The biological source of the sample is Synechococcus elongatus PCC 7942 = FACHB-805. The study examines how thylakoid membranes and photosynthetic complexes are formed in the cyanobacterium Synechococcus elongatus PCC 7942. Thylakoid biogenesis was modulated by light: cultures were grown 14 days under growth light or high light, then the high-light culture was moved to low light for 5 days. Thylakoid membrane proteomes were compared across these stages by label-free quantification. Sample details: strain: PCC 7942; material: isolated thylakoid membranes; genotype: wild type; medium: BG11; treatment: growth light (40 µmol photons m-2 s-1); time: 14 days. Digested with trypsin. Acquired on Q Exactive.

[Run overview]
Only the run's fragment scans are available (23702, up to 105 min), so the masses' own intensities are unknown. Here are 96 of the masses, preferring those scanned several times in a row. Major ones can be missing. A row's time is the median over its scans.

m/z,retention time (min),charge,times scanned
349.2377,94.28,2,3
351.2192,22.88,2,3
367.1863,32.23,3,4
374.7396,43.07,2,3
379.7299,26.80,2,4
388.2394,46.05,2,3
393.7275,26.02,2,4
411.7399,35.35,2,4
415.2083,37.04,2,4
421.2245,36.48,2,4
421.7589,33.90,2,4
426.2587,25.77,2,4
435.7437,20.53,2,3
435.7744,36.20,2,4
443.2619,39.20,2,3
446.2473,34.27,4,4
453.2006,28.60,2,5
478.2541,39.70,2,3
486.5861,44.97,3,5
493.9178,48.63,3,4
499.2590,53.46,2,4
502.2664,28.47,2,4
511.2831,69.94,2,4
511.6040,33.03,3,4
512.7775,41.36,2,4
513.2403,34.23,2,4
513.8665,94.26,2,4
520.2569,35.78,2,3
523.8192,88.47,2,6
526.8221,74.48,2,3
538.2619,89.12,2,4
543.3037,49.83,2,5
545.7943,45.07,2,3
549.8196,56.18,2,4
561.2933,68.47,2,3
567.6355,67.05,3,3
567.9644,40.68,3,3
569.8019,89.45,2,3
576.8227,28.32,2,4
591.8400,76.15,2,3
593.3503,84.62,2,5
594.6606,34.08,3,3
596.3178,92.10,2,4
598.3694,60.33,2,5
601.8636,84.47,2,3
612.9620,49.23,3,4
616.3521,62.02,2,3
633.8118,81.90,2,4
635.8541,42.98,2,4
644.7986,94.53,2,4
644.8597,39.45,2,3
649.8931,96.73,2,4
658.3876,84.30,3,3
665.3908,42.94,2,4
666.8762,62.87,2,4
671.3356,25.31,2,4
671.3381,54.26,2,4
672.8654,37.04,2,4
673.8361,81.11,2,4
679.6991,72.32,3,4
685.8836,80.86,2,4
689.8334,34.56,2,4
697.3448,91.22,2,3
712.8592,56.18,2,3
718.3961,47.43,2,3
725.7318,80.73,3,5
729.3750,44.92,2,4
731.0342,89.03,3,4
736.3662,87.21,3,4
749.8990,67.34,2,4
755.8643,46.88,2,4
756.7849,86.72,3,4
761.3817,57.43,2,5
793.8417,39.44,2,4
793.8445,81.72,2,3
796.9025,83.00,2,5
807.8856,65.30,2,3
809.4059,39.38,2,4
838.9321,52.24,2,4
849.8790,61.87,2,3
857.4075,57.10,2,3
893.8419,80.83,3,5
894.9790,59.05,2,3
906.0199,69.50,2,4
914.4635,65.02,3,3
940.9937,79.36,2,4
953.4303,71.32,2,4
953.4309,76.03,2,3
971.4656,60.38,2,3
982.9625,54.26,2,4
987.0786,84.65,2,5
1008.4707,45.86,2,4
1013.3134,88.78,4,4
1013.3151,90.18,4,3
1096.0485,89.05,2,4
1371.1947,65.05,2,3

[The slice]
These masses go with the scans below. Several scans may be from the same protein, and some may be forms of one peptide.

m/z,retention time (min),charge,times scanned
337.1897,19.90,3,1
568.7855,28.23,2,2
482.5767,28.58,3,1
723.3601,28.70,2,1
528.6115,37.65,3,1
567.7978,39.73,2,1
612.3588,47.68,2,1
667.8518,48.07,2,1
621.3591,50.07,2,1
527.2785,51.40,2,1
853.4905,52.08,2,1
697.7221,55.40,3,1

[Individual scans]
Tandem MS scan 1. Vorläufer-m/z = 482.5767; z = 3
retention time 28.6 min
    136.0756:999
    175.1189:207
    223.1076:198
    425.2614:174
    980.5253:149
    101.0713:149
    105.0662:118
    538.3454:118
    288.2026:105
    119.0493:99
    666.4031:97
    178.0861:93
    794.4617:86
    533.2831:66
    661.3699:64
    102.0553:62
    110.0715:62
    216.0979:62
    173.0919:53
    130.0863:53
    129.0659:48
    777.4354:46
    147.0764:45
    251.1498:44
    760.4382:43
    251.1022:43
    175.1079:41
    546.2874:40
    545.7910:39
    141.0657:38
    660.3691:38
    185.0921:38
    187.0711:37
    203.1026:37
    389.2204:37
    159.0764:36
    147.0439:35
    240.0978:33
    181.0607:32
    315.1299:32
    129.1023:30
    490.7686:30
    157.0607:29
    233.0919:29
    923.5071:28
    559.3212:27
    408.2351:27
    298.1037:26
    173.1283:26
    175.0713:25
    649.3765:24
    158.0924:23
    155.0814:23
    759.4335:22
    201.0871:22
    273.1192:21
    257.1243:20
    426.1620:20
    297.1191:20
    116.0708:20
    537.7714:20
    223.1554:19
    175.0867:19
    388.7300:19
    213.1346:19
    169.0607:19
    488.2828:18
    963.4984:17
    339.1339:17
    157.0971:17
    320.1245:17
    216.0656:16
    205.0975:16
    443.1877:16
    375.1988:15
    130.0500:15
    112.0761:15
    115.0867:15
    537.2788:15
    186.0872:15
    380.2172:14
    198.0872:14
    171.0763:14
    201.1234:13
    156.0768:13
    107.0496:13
Assignments: 175.1189: y1, 288.2026: y2, 425.2614: y3, 213.1346: y3(2+), 538.3454: y4, 666.4031: y5, 794.4617: y6, 923.5071: y7, 980.5253: y8, 490.7686: y8(2+), 251.1022: b2, 158.0924: y1-NH3, 408.2351: y3-NH3, 649.3765: y5-NH3, 777.4354: y6-NH3, 389.2204: y6-NH3(2+), 963.4984: y8-NH3, 545.7910: y9-H2O(2+), 546.2874: y9-NH3(2+), 233.0919: b2-H2O, 320.1245: b3-H2O, 223.1076: a2, 147.0764: internal-SS-CO, 157.0607: internal-SS-H2O, 159.0764: internal-GE-CO, 169.0607: internal-GE-H2O, 175.0713: internal-SS, 186.0872: internal-QG, 187.0711: internal-GE, 198.0872: internal-SQ-H2O, 216.0979: internal-SQ, 223.1554: internal-LH-CO, 251.1498: internal-LH, 257.1243: internal-QQ, 273.1192: internal-SQG, 297.1191: internal-QGE-H2O, 315.1299: internal-QGE, 443.1877: internal-QGEQ, 101.0713: imm. Q, 102.0553: imm. E, 110.0715: imm. H, 136.0756: imm. Y
Proposed peptides:
1. YSSQGEQQLHIR (confidence 99%)
From: Ycf51-like protein (Synpcc7942_1786, Q31MA3)
Looks chimeric with: TTVTAIAER (2+), giving 203.1026: b2, 375.1988: y3, 488.2828: y4, 559.3212: y5, 660.3691: y6, 759.4335: y7

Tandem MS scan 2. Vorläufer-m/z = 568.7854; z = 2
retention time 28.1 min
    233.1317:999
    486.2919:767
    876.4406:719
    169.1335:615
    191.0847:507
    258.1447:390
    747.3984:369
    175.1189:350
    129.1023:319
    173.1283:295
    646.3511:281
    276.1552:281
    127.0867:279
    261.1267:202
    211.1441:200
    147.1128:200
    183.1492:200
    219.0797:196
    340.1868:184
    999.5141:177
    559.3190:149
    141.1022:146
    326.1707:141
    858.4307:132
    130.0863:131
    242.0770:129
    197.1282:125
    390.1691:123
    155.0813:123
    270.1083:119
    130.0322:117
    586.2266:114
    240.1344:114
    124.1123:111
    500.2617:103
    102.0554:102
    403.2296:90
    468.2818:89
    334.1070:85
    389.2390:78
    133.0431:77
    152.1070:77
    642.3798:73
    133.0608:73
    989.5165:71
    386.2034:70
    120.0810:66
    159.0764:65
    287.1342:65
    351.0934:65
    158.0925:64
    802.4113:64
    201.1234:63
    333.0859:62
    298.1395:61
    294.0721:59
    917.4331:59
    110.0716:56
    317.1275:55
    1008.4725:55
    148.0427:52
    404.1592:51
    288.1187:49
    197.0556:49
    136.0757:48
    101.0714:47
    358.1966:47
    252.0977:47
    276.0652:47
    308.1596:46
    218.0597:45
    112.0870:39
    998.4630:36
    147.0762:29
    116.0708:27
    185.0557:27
Assignments: 175.1189: y1, 403.2296: y3, 559.3190: y5, 646.3511: y6, 747.3984: y7, 876.4406: y8, 989.5165: y9, 261.1267: b2, 390.1691: b3, 158.0925: y1-NH3, 287.1342: y2-NH3, 386.2034: y3-NH3, 858.4307: y8-H2O, 197.1282: b2-CH4SO, 326.1707: b3-CH4SO, 233.1317: a2, 102.0554: imm. E, 112.0870: imm. R-NH3
Proposed peptides:
1. M(ox)IETSGVVER (confidence 99%)
From: Translation initiation factor IF-1 (SEB0016, Q935Y0)

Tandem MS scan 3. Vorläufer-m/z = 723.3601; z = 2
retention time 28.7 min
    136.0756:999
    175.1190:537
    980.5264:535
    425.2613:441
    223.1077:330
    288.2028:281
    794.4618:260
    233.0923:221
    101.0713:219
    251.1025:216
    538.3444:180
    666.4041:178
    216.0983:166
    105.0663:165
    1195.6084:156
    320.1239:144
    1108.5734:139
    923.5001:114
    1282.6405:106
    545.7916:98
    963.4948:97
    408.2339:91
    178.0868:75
Same neutral mass as scan 1, in a different charge state and at about the same time. Shared peaks include scan 1's y1, y2, y3, y4, y5, y6, y7 and y8.
Assignments: 175.1190: y1, 288.2028: y2, 425.2613: y3, 538.3444: y4, 666.4041: y5, 794.4618: y6, 923.5001: y7, 980.5264: y8, 1195.6084: y10, 1282.6405: y11, 251.1025: b2, 408.2339: y3-NH3, 963.4948: y8-NH3, 545.7916: y9-H2O(2+), 233.0923: b2-H2O, 320.1239: b3-H2O, 223.1077: a2, 216.0983: internal-SQ, 101.0713: imm. Q, 136.0756: imm. Y
Proposed peptides:
1. YSSQGEQQLHIR (confidence 99%)
From: Ycf51-like protein (Synpcc7942_1786, Q31MA3)

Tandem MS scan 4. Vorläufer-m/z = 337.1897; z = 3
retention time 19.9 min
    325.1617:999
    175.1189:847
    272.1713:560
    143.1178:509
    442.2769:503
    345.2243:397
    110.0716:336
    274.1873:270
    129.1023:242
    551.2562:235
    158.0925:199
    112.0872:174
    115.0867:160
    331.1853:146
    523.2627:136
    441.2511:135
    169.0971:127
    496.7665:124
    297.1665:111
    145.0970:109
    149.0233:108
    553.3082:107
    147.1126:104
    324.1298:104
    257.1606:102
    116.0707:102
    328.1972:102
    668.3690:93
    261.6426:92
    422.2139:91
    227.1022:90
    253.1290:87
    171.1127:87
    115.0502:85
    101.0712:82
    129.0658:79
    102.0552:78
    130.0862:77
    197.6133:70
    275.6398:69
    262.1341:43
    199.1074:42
Assignments: 175.1189: y1, 274.1873: y2, 345.2243: y3, 442.2769: y4, 668.3690: y6, 441.2511: y8(2+), 257.1606: y2-NH3, 328.1972: y3-NH3, 553.3082: y5-H2O, 325.1617: b3-NH3, 422.2139: b4-NH3, 551.2562: b5-NH3, 275.6398: b5-H2O(2+), 101.0712: a1, 158.0925: a2, 331.1853: precursor-H2O(3+), 143.1178: internal-AV-CO, 169.0971: internal-PA, 171.1127: internal-AV, 199.1074: internal-PE-CO, 227.1022: internal-PE, 102.0552: imm. E, 112.0872: imm. R-NH3
Proposed peptides:
1. QGRPEPAVR (confidence 99%)
From: TPR repeat-containing protein Synpcc7942_0270 (Synpcc7942_0270, P42460)

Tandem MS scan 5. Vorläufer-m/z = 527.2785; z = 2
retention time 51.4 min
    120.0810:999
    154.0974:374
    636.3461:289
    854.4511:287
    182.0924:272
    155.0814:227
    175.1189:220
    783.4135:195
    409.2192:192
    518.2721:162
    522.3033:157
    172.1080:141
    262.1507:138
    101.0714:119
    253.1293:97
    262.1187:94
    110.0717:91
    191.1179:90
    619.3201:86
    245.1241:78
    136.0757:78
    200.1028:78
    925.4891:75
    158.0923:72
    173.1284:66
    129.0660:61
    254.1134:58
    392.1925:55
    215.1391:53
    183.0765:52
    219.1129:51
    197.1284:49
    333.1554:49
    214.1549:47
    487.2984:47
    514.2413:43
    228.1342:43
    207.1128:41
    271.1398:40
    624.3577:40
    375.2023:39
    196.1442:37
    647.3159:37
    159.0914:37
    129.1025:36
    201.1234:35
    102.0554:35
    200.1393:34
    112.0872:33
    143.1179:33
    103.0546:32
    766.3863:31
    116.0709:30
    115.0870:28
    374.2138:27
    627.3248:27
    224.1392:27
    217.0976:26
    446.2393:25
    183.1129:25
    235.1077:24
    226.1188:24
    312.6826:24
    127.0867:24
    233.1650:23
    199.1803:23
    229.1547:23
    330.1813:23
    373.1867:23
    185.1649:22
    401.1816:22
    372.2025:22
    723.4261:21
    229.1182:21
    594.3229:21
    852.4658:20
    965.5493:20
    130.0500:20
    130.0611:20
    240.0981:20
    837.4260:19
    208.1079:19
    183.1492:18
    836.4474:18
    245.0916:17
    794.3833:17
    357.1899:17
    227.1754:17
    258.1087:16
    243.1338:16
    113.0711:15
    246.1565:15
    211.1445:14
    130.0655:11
Assignments: 175.1189: y1, 262.1507: y2, 409.2192: y3, 522.3033: y4, 636.3461: y5, 783.4135: y6, 854.4511: y7, 925.4891: y8, 200.1028: b2, 271.1398: b3, 158.0923: y1-NH3, 245.1241: y2-NH3, 392.1925: y3-NH3, 619.3201: y5-NH3, 766.3863: y6-NH3, 836.4474: y7-H2O, 837.4260: y7-NH3, 182.0924: b2-H2O, 183.0765: b2-NH3, 253.1293: b3-H2O, 254.1134: b3-NH3, 401.1816: b4-NH3, 514.2413: b5-H2O, 627.3248: b6-H2O, 101.0714: a1, 172.1080: a2, 518.2721: precursor-H2O(2+), 191.1179: internal-AF-CO, 200.1393: internal-NL-CO, 207.1128: internal-FS-CO, 217.0976: internal-FS-H2O, 219.1129: internal-AF, 228.1342: internal-NL, 235.1077: internal-FS, 262.1187: internal-FN, 333.1554: internal-AFN, 375.2023: internal-FNL, 446.2393: internal-AFNL, 112.0872: imm. R-NH3, 120.0810: imm. F
Proposed peptides:
1. QAAFNLFSR (confidence 99%)
From: Ycf51-like protein (Synpcc7942_1786, Q31MA3)

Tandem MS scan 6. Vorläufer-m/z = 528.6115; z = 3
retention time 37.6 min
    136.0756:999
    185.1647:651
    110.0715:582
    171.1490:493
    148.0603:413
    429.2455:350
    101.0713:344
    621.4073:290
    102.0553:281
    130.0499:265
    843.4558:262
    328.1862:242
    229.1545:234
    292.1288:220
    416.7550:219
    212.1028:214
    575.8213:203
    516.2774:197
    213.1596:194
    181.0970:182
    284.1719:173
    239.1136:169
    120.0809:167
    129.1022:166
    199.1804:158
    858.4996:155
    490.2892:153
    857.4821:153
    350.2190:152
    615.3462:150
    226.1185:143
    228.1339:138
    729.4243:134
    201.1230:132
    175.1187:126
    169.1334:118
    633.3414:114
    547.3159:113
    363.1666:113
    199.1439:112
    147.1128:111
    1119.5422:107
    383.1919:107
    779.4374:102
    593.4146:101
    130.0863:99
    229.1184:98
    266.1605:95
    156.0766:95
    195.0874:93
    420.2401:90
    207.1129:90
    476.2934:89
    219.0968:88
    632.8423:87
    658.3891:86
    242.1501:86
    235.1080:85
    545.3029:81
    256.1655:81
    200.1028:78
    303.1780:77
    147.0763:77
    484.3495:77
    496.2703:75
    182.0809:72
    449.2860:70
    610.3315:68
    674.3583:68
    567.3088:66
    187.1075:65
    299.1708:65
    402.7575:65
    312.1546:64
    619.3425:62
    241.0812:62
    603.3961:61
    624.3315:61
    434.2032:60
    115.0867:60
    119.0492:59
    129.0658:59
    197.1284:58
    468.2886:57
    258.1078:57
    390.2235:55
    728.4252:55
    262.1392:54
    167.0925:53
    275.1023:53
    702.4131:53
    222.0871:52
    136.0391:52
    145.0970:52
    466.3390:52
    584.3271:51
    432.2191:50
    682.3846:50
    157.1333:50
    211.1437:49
Assignments: 147.1128: y1, 284.1719: y2, 468.2886: y4, 682.3846: y6, 779.4374: y7, 390.2235: y7(2+), 292.1288: b2, 363.1666: b3, 434.2032: b4, 129.1022: y1-H2O, 130.0863: y1-NH3, 266.1605: y2-H2O, 275.1023: b2-NH3, 101.0713: imm. Q, 102.0553: imm. E, 110.0715: imm. H, 136.0756: imm. Y
Proposed peptides:
1. YQAALQEPVDAIHK as its M+1 isotope (confidence 80%)
2. something else (confidence 20%)
From: TPR repeat-containing protein Synpcc7942_0270 (Synpcc7942_0270, P42460), if the peptide is right

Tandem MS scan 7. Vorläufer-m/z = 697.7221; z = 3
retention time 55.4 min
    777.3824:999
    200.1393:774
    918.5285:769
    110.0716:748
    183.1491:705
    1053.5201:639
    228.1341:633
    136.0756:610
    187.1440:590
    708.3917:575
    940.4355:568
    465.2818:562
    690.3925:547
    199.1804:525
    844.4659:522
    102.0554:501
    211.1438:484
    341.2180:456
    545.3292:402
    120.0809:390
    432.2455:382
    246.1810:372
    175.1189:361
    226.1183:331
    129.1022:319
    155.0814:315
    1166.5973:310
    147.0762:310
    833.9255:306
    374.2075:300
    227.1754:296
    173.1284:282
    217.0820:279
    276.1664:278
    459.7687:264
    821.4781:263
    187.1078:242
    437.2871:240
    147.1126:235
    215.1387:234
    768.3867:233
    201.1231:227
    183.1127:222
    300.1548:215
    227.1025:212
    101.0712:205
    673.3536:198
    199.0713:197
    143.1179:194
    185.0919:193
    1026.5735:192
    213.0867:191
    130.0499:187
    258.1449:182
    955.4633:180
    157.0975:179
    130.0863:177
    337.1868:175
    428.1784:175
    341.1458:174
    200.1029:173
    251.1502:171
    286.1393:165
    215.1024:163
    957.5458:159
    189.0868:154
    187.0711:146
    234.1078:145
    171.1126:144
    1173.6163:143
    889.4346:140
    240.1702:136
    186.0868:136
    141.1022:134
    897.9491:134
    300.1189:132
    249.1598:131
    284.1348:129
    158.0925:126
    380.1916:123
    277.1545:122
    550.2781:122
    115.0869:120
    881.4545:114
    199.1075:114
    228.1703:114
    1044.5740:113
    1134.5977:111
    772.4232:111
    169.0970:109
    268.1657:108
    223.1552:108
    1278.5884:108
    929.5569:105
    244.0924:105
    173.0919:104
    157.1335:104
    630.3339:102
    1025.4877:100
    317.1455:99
Assignments: 147.1126: y1, 246.1810: y2, 432.2455: y4, 545.3292: y5, 708.3917: y6, 821.4781: y7, 918.5285: y8, 459.7687: y8(2+), 1134.5977: y10, 215.1387: b2, 465.2818: b4, 690.3925: b6, 844.4659: b8, 957.5458: b9, 1044.5740: b10, 1173.6163: b11, 129.1022: y1-H2O, 130.0863: y1-NH3, 228.1703: y2-H2O, 337.1868: b6-NH3(2+), 1026.5735: b10-H2O, 187.1440: a2, 437.2871: a4, 929.5569: a9, 258.1449: internal-GIS, 268.1657: internal-PGI, 286.1393: internal-GEV, 300.1548: internal-LGE, 374.2075: internal-PLY, 380.1916: internal-PQPG, 673.3536: internal-PLYLGE, 101.0712: imm. Q, 102.0554: imm. E, 110.0716: imm. H, 136.0756: imm. Y
Proposed peptides:
1. TILHPQPGISEPLYLGEVK (confidence 99%)
From: Ycf51-like protein (Synpcc7942_1786, Q31MA3)

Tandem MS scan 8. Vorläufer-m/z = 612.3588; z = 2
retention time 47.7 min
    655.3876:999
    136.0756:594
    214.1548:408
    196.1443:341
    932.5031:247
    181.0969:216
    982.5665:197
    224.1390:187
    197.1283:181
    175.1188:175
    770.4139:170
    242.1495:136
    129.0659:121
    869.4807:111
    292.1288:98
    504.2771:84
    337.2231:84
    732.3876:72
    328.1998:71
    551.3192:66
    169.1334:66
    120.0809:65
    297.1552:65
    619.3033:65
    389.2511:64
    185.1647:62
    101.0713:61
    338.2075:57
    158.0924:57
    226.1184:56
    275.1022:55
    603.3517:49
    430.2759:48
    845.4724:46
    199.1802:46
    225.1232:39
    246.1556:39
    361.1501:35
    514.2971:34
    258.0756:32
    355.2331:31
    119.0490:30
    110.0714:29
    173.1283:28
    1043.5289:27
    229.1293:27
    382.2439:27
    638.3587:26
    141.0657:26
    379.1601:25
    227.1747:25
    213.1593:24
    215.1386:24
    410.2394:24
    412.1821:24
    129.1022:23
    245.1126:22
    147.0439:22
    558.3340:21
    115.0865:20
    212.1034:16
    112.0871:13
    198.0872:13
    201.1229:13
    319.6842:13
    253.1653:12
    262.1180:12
Assignments: 175.1188: y1, 246.1556: y2, 430.2759: y4, 558.3340: y5, 655.3876: y6, 328.1998: y6(2+), 770.4139: y7, 869.4807: y8, 982.5665: y9, 242.1495: b2, 355.2331: b3, 158.0924: y1-NH3, 229.1293: y2-NH3, 638.3587: y6-NH3, 319.6842: y6-NH3(2+), 224.1390: b2-H2O, 225.1232: b2-NH3, 337.2231: b3-H2O, 338.2075: b3-NH3, 551.3192: b5-H2O, 101.0713: a1, 214.1548: a2, 603.3517: precursor-H2O(2+), 185.1647: internal-LV-CO, 199.1802: internal-IL-CO, 213.1593: internal-LV, 226.1184: internal-PQ, 227.1747: internal-IL, 297.1552: internal-PQA, 410.2394: internal-PQAI, 412.1821: internal-DPQA, 112.0871: imm. R-NH3
Proposed peptides:
1. QILVDPQAIAR (confidence 99%)
From: Ycf51-like protein (Synpcc7942_1786, Q31MA3)

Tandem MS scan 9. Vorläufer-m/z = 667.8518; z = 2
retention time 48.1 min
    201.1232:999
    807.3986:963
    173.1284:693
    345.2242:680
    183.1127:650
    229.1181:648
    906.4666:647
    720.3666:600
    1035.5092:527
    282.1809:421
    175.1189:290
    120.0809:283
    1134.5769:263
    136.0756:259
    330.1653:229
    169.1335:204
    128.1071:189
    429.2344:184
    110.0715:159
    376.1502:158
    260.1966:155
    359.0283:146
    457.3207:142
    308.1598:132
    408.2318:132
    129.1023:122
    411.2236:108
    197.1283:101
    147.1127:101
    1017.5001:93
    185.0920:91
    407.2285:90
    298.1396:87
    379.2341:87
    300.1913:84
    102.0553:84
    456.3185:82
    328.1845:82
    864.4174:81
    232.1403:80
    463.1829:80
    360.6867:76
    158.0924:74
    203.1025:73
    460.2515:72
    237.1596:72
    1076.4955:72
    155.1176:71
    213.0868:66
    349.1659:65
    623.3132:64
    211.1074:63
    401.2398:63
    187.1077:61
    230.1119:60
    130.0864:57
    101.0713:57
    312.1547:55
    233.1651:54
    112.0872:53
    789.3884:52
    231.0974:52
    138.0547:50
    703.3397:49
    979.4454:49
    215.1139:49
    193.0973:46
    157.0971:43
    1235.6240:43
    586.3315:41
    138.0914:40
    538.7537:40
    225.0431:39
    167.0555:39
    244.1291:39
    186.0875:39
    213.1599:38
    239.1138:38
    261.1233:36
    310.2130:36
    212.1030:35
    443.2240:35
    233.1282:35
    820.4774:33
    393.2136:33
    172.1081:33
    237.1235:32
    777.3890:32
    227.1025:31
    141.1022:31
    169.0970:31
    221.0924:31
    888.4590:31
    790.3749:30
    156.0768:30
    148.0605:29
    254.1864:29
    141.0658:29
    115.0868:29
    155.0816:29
Assignments: 175.1189: y1, 232.1403: y2, 345.2242: y3, 460.2515: y4, 623.3132: y5, 720.3666: y6, 360.6867: y6(2+), 807.3986: y7, 906.4666: y8, 1035.5092: y9, 1134.5769: y10, 1235.6240: y11, 201.1232: b2, 300.1913: b3, 429.2344: b4, 158.0924: y1-NH3, 215.1139: y2-NH3, 443.2240: y4-NH3, 703.3397: y6-NH3, 789.3884: y7-H2O, 790.3749: y7-NH3, 888.4590: y8-H2O, 1017.5001: y9-H2O, 183.1127: b2-H2O, 282.1809: b3-H2O, 411.2236: b4-H2O, 173.1284: a2, 401.2398: a4, 157.0971: internal-SP-CO, 169.0970: internal-VS-H2O, 185.0920: internal-SP, 187.1077: internal-VS, 211.1074: internal-VE-H2O, 229.1181: internal-VE, 233.1282: internal-PY-CO, 261.1233: internal-PY, 312.1547: internal-TVE-H2O, 328.1845: internal-VEV, 330.1653: internal-TVE, 376.1502: internal-PYD, 463.1829: internal-SPYD, 102.0553: imm. E, 112.0872: imm. R-NH3, 136.0756: imm. Y
Proposed peptides:
1. VTVEVSPYDLGR (confidence 99%)
From: Translation initiation factor IF-1 (SEB0016, Q935Y0)

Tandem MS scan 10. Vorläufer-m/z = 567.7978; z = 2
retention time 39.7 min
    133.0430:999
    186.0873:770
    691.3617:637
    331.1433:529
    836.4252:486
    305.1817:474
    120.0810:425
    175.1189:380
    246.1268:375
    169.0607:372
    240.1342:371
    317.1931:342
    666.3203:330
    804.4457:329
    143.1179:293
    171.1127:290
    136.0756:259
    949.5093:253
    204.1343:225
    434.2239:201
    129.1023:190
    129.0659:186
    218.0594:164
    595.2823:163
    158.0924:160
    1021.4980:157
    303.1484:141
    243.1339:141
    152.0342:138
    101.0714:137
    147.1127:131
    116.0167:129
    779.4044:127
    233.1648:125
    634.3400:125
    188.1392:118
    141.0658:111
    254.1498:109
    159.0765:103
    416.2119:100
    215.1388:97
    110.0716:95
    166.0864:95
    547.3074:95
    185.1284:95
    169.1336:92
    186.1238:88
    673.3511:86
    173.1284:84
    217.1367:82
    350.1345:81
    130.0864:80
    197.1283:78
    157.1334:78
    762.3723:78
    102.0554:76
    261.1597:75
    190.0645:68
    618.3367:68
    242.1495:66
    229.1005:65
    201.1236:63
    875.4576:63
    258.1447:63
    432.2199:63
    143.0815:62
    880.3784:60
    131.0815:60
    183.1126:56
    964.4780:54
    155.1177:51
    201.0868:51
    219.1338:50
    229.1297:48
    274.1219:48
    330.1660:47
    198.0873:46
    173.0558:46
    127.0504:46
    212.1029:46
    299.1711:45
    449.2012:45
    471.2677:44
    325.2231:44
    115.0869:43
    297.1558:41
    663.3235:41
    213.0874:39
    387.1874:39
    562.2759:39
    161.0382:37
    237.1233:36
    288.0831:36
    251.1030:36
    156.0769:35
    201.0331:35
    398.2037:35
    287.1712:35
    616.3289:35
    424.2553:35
Assignments: 175.1189: y1, 317.1931: y3, 432.2199: y4, 595.2823: y5, 666.3203: y6, 779.4044: y7, 836.4252: y8, 949.5093: y9, 186.0873: b2, 299.1711: b3, 229.1297: y2-NH3, 762.3723: y7-NH3, 169.0607: b2-NH3, 158.0924: a2, 242.1495: internal-GLA, 350.1345: internal-AYD, 101.0714: imm. Q, 136.0756: imm. Y
Proposed peptides:
1. GQLGLAYDAAR (confidence 99%)
From: TPR repeat-containing protein Synpcc7942_0270 (Synpcc7942_0270, P42460)

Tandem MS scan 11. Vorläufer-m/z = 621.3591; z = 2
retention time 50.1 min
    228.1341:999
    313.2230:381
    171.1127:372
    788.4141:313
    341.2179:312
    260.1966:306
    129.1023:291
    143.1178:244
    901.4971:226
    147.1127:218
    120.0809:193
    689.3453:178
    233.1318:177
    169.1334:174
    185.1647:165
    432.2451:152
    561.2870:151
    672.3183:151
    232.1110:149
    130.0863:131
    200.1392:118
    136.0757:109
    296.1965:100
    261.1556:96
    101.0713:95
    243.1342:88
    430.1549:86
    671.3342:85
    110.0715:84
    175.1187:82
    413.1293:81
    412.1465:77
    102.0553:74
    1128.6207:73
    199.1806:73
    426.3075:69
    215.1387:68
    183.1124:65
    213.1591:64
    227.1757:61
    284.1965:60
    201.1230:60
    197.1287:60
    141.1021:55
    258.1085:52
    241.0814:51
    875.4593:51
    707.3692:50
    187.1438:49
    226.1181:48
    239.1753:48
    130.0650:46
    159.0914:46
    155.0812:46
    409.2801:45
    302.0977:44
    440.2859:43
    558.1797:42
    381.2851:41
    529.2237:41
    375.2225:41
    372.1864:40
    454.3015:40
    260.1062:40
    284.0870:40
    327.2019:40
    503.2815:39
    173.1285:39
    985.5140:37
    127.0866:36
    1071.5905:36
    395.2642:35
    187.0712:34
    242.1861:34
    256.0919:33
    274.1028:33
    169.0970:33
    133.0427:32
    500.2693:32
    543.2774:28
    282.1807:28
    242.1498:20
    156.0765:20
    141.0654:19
Assignments: 147.1127: y1, 260.1966: y2, 375.2225: y3, 432.2451: y4, 561.2870: y5, 689.3453: y6, 788.4141: y7, 901.4971: y8, 1128.6207: y11, 171.1127: b2, 228.1341: b3, 341.2179: b4, 454.3015: b5, 129.1023: y1-H2O, 130.0863: y1-NH3, 242.1861: y2-H2O, 543.2774: y5-H2O, 671.3342: y6-H2O, 672.3183: y6-NH3, 143.1178: a2, 200.1392: a3, 313.2230: a4, 426.3075: a5, 185.1647: internal-LV-CO, 187.0712: internal-EG, 199.1806: internal-LL-CO, 213.1591: internal-LV, 227.1757: internal-LL, 258.1085: internal-QE, 284.0870: internal-EGD-H2O, 284.1965: internal-GLL, 302.0977: internal-EGD, 430.1549: internal-QEGD, 101.0713: imm. Q, 102.0553: imm. E
Proposed peptides:
1. LGGLLVQEGDLK (confidence 99%)
From: TPR repeat-containing protein Synpcc7942_0270 (Synpcc7942_0270, P42460)

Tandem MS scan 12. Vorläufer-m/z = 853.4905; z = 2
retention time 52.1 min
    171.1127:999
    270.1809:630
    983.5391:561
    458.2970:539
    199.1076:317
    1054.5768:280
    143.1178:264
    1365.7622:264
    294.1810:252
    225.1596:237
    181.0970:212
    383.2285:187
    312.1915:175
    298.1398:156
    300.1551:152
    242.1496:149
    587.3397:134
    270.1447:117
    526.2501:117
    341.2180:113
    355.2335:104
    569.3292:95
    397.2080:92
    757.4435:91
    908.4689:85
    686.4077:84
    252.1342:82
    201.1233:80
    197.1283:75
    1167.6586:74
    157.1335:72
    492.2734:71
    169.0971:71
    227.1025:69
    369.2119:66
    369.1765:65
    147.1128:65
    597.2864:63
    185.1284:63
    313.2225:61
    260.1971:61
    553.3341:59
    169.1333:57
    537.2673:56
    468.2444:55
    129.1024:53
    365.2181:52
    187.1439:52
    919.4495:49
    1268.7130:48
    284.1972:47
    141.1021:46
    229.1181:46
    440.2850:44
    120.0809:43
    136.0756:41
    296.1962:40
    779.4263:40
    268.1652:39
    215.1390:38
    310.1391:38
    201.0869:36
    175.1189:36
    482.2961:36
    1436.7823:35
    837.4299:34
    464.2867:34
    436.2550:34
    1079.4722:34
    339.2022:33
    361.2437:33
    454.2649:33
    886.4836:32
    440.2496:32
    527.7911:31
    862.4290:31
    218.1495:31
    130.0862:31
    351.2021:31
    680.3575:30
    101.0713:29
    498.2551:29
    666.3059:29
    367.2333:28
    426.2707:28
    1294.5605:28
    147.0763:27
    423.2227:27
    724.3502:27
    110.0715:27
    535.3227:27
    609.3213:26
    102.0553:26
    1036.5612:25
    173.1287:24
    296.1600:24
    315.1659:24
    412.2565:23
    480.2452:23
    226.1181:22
Assignments: 147.1128: y1, 260.1971: y2, 361.2437: y3, 458.2970: y4, 587.3397: y5, 686.4077: y6, 757.4435: y7, 886.4836: y8, 983.5391: y9, 492.2734: y9(2+), 1054.5768: y10, 527.7911: y10(2+), 1167.6586: y11, 1268.7130: y12, 1365.7622: y13, 171.1127: b2, 270.1809: b3, 341.2180: b4, 129.1024: y1-H2O, 130.0862: y1-NH3, 440.2850: y4-H2O, 569.3292: y5-H2O, 1036.5612: y10-H2O, 143.1178: a2, 313.2225: a4, 141.1021: internal-AP-CO, 157.1335: internal-IA-CO, 169.0971: internal-AP, 181.0970: internal-PT-H2O, 185.1284: internal-IA, 187.1439: internal-TI-CO, 197.1283: internal-TI-H2O, 199.1076: internal-PT, 201.0869: internal-EA, 201.1233: internal-VE-CO, 215.1390: internal-TI, 227.1025: internal-PE, 229.1181: internal-VE, 242.1496: internal-AVA, 252.1342: internal-APT-H2O, 268.1652: internal-VAP, 270.1447: internal-APT, 294.1810: internal-PTI-H2O, 298.1398: internal-APE, 300.1551: internal-EAV, 312.1915: internal-PTI, 339.2022: internal-AVAP, 369.1765: internal-APEA, 369.2119: internal-VAPT, 383.2285: internal-APTI, 397.2080: internal-PEAV, 526.2501: internal-PEAVE, 609.3213: internal-PTIAPE, 102.0553: imm. E
Proposed peptides:
1. VAVAPTIAPEAVEPTLK (confidence 99%)
From: Ycf51-like protein (Synpcc7942_1786, Q31MA3)

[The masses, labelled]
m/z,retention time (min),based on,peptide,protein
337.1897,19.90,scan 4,QGRPEPAVR,Synpcc7942_0270
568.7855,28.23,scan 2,M(ox)IETSGVVER,Translation initiation factor IF-1 (Q935Y0)
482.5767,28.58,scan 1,YSSQGEQQLHIR,Ycf51-like protein (Q31MA3)
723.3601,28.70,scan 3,YSSQGEQQLHIR,Ycf51-like protein (Q31MA3)
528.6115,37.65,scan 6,YQAALQEPVDAIHK as its M+1 isotope (uncertain),"Synpcc7942_0270, if the peptide is right"
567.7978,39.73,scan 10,GQLGLAYDAAR,Synpcc7942_0270
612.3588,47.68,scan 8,QILVDPQAIAR,Ycf51-like protein (Q31MA3)
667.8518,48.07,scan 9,VTVEVSPYDLGR,Translation initiation factor IF-1 (Q935Y0)
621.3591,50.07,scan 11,LGGLLVQEGDLK,Synpcc7942_0270
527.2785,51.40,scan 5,QAAFNLFSR,Ycf51-like protein (Q31MA3)
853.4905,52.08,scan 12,VAVAPTIAPEAVEPTLK,Ycf51-like protein (Q31MA3)
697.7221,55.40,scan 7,TILHPQPGISEPLYLGEVK,Ycf51-like protein (Q31MA3)

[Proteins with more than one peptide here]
- Scans 1, 3, 5, 7, 8 and 12: 5 peptides of Ycf51-like protein (Synpcc7942_1786, Q31MA3). These scans cover residues 86-111, 114-125, 128-146 and 158-168 of its 175 residues.
- Scans 2 and 9: 2 peptides of Translation initiation factor IF-1 (SEB0016, Q935Y0). These scans cover residues 1-10 and 50-61 of its 70 residues.
- Scans 4, 10 and 11: 3 peptides of TPR repeat-containing protein Synpcc7942_0270 (Synpcc7942_0270, P42460). These scans cover residues 214-225, 237-245 and 297-307 of its 403 residues. Scan 6 may belong here too.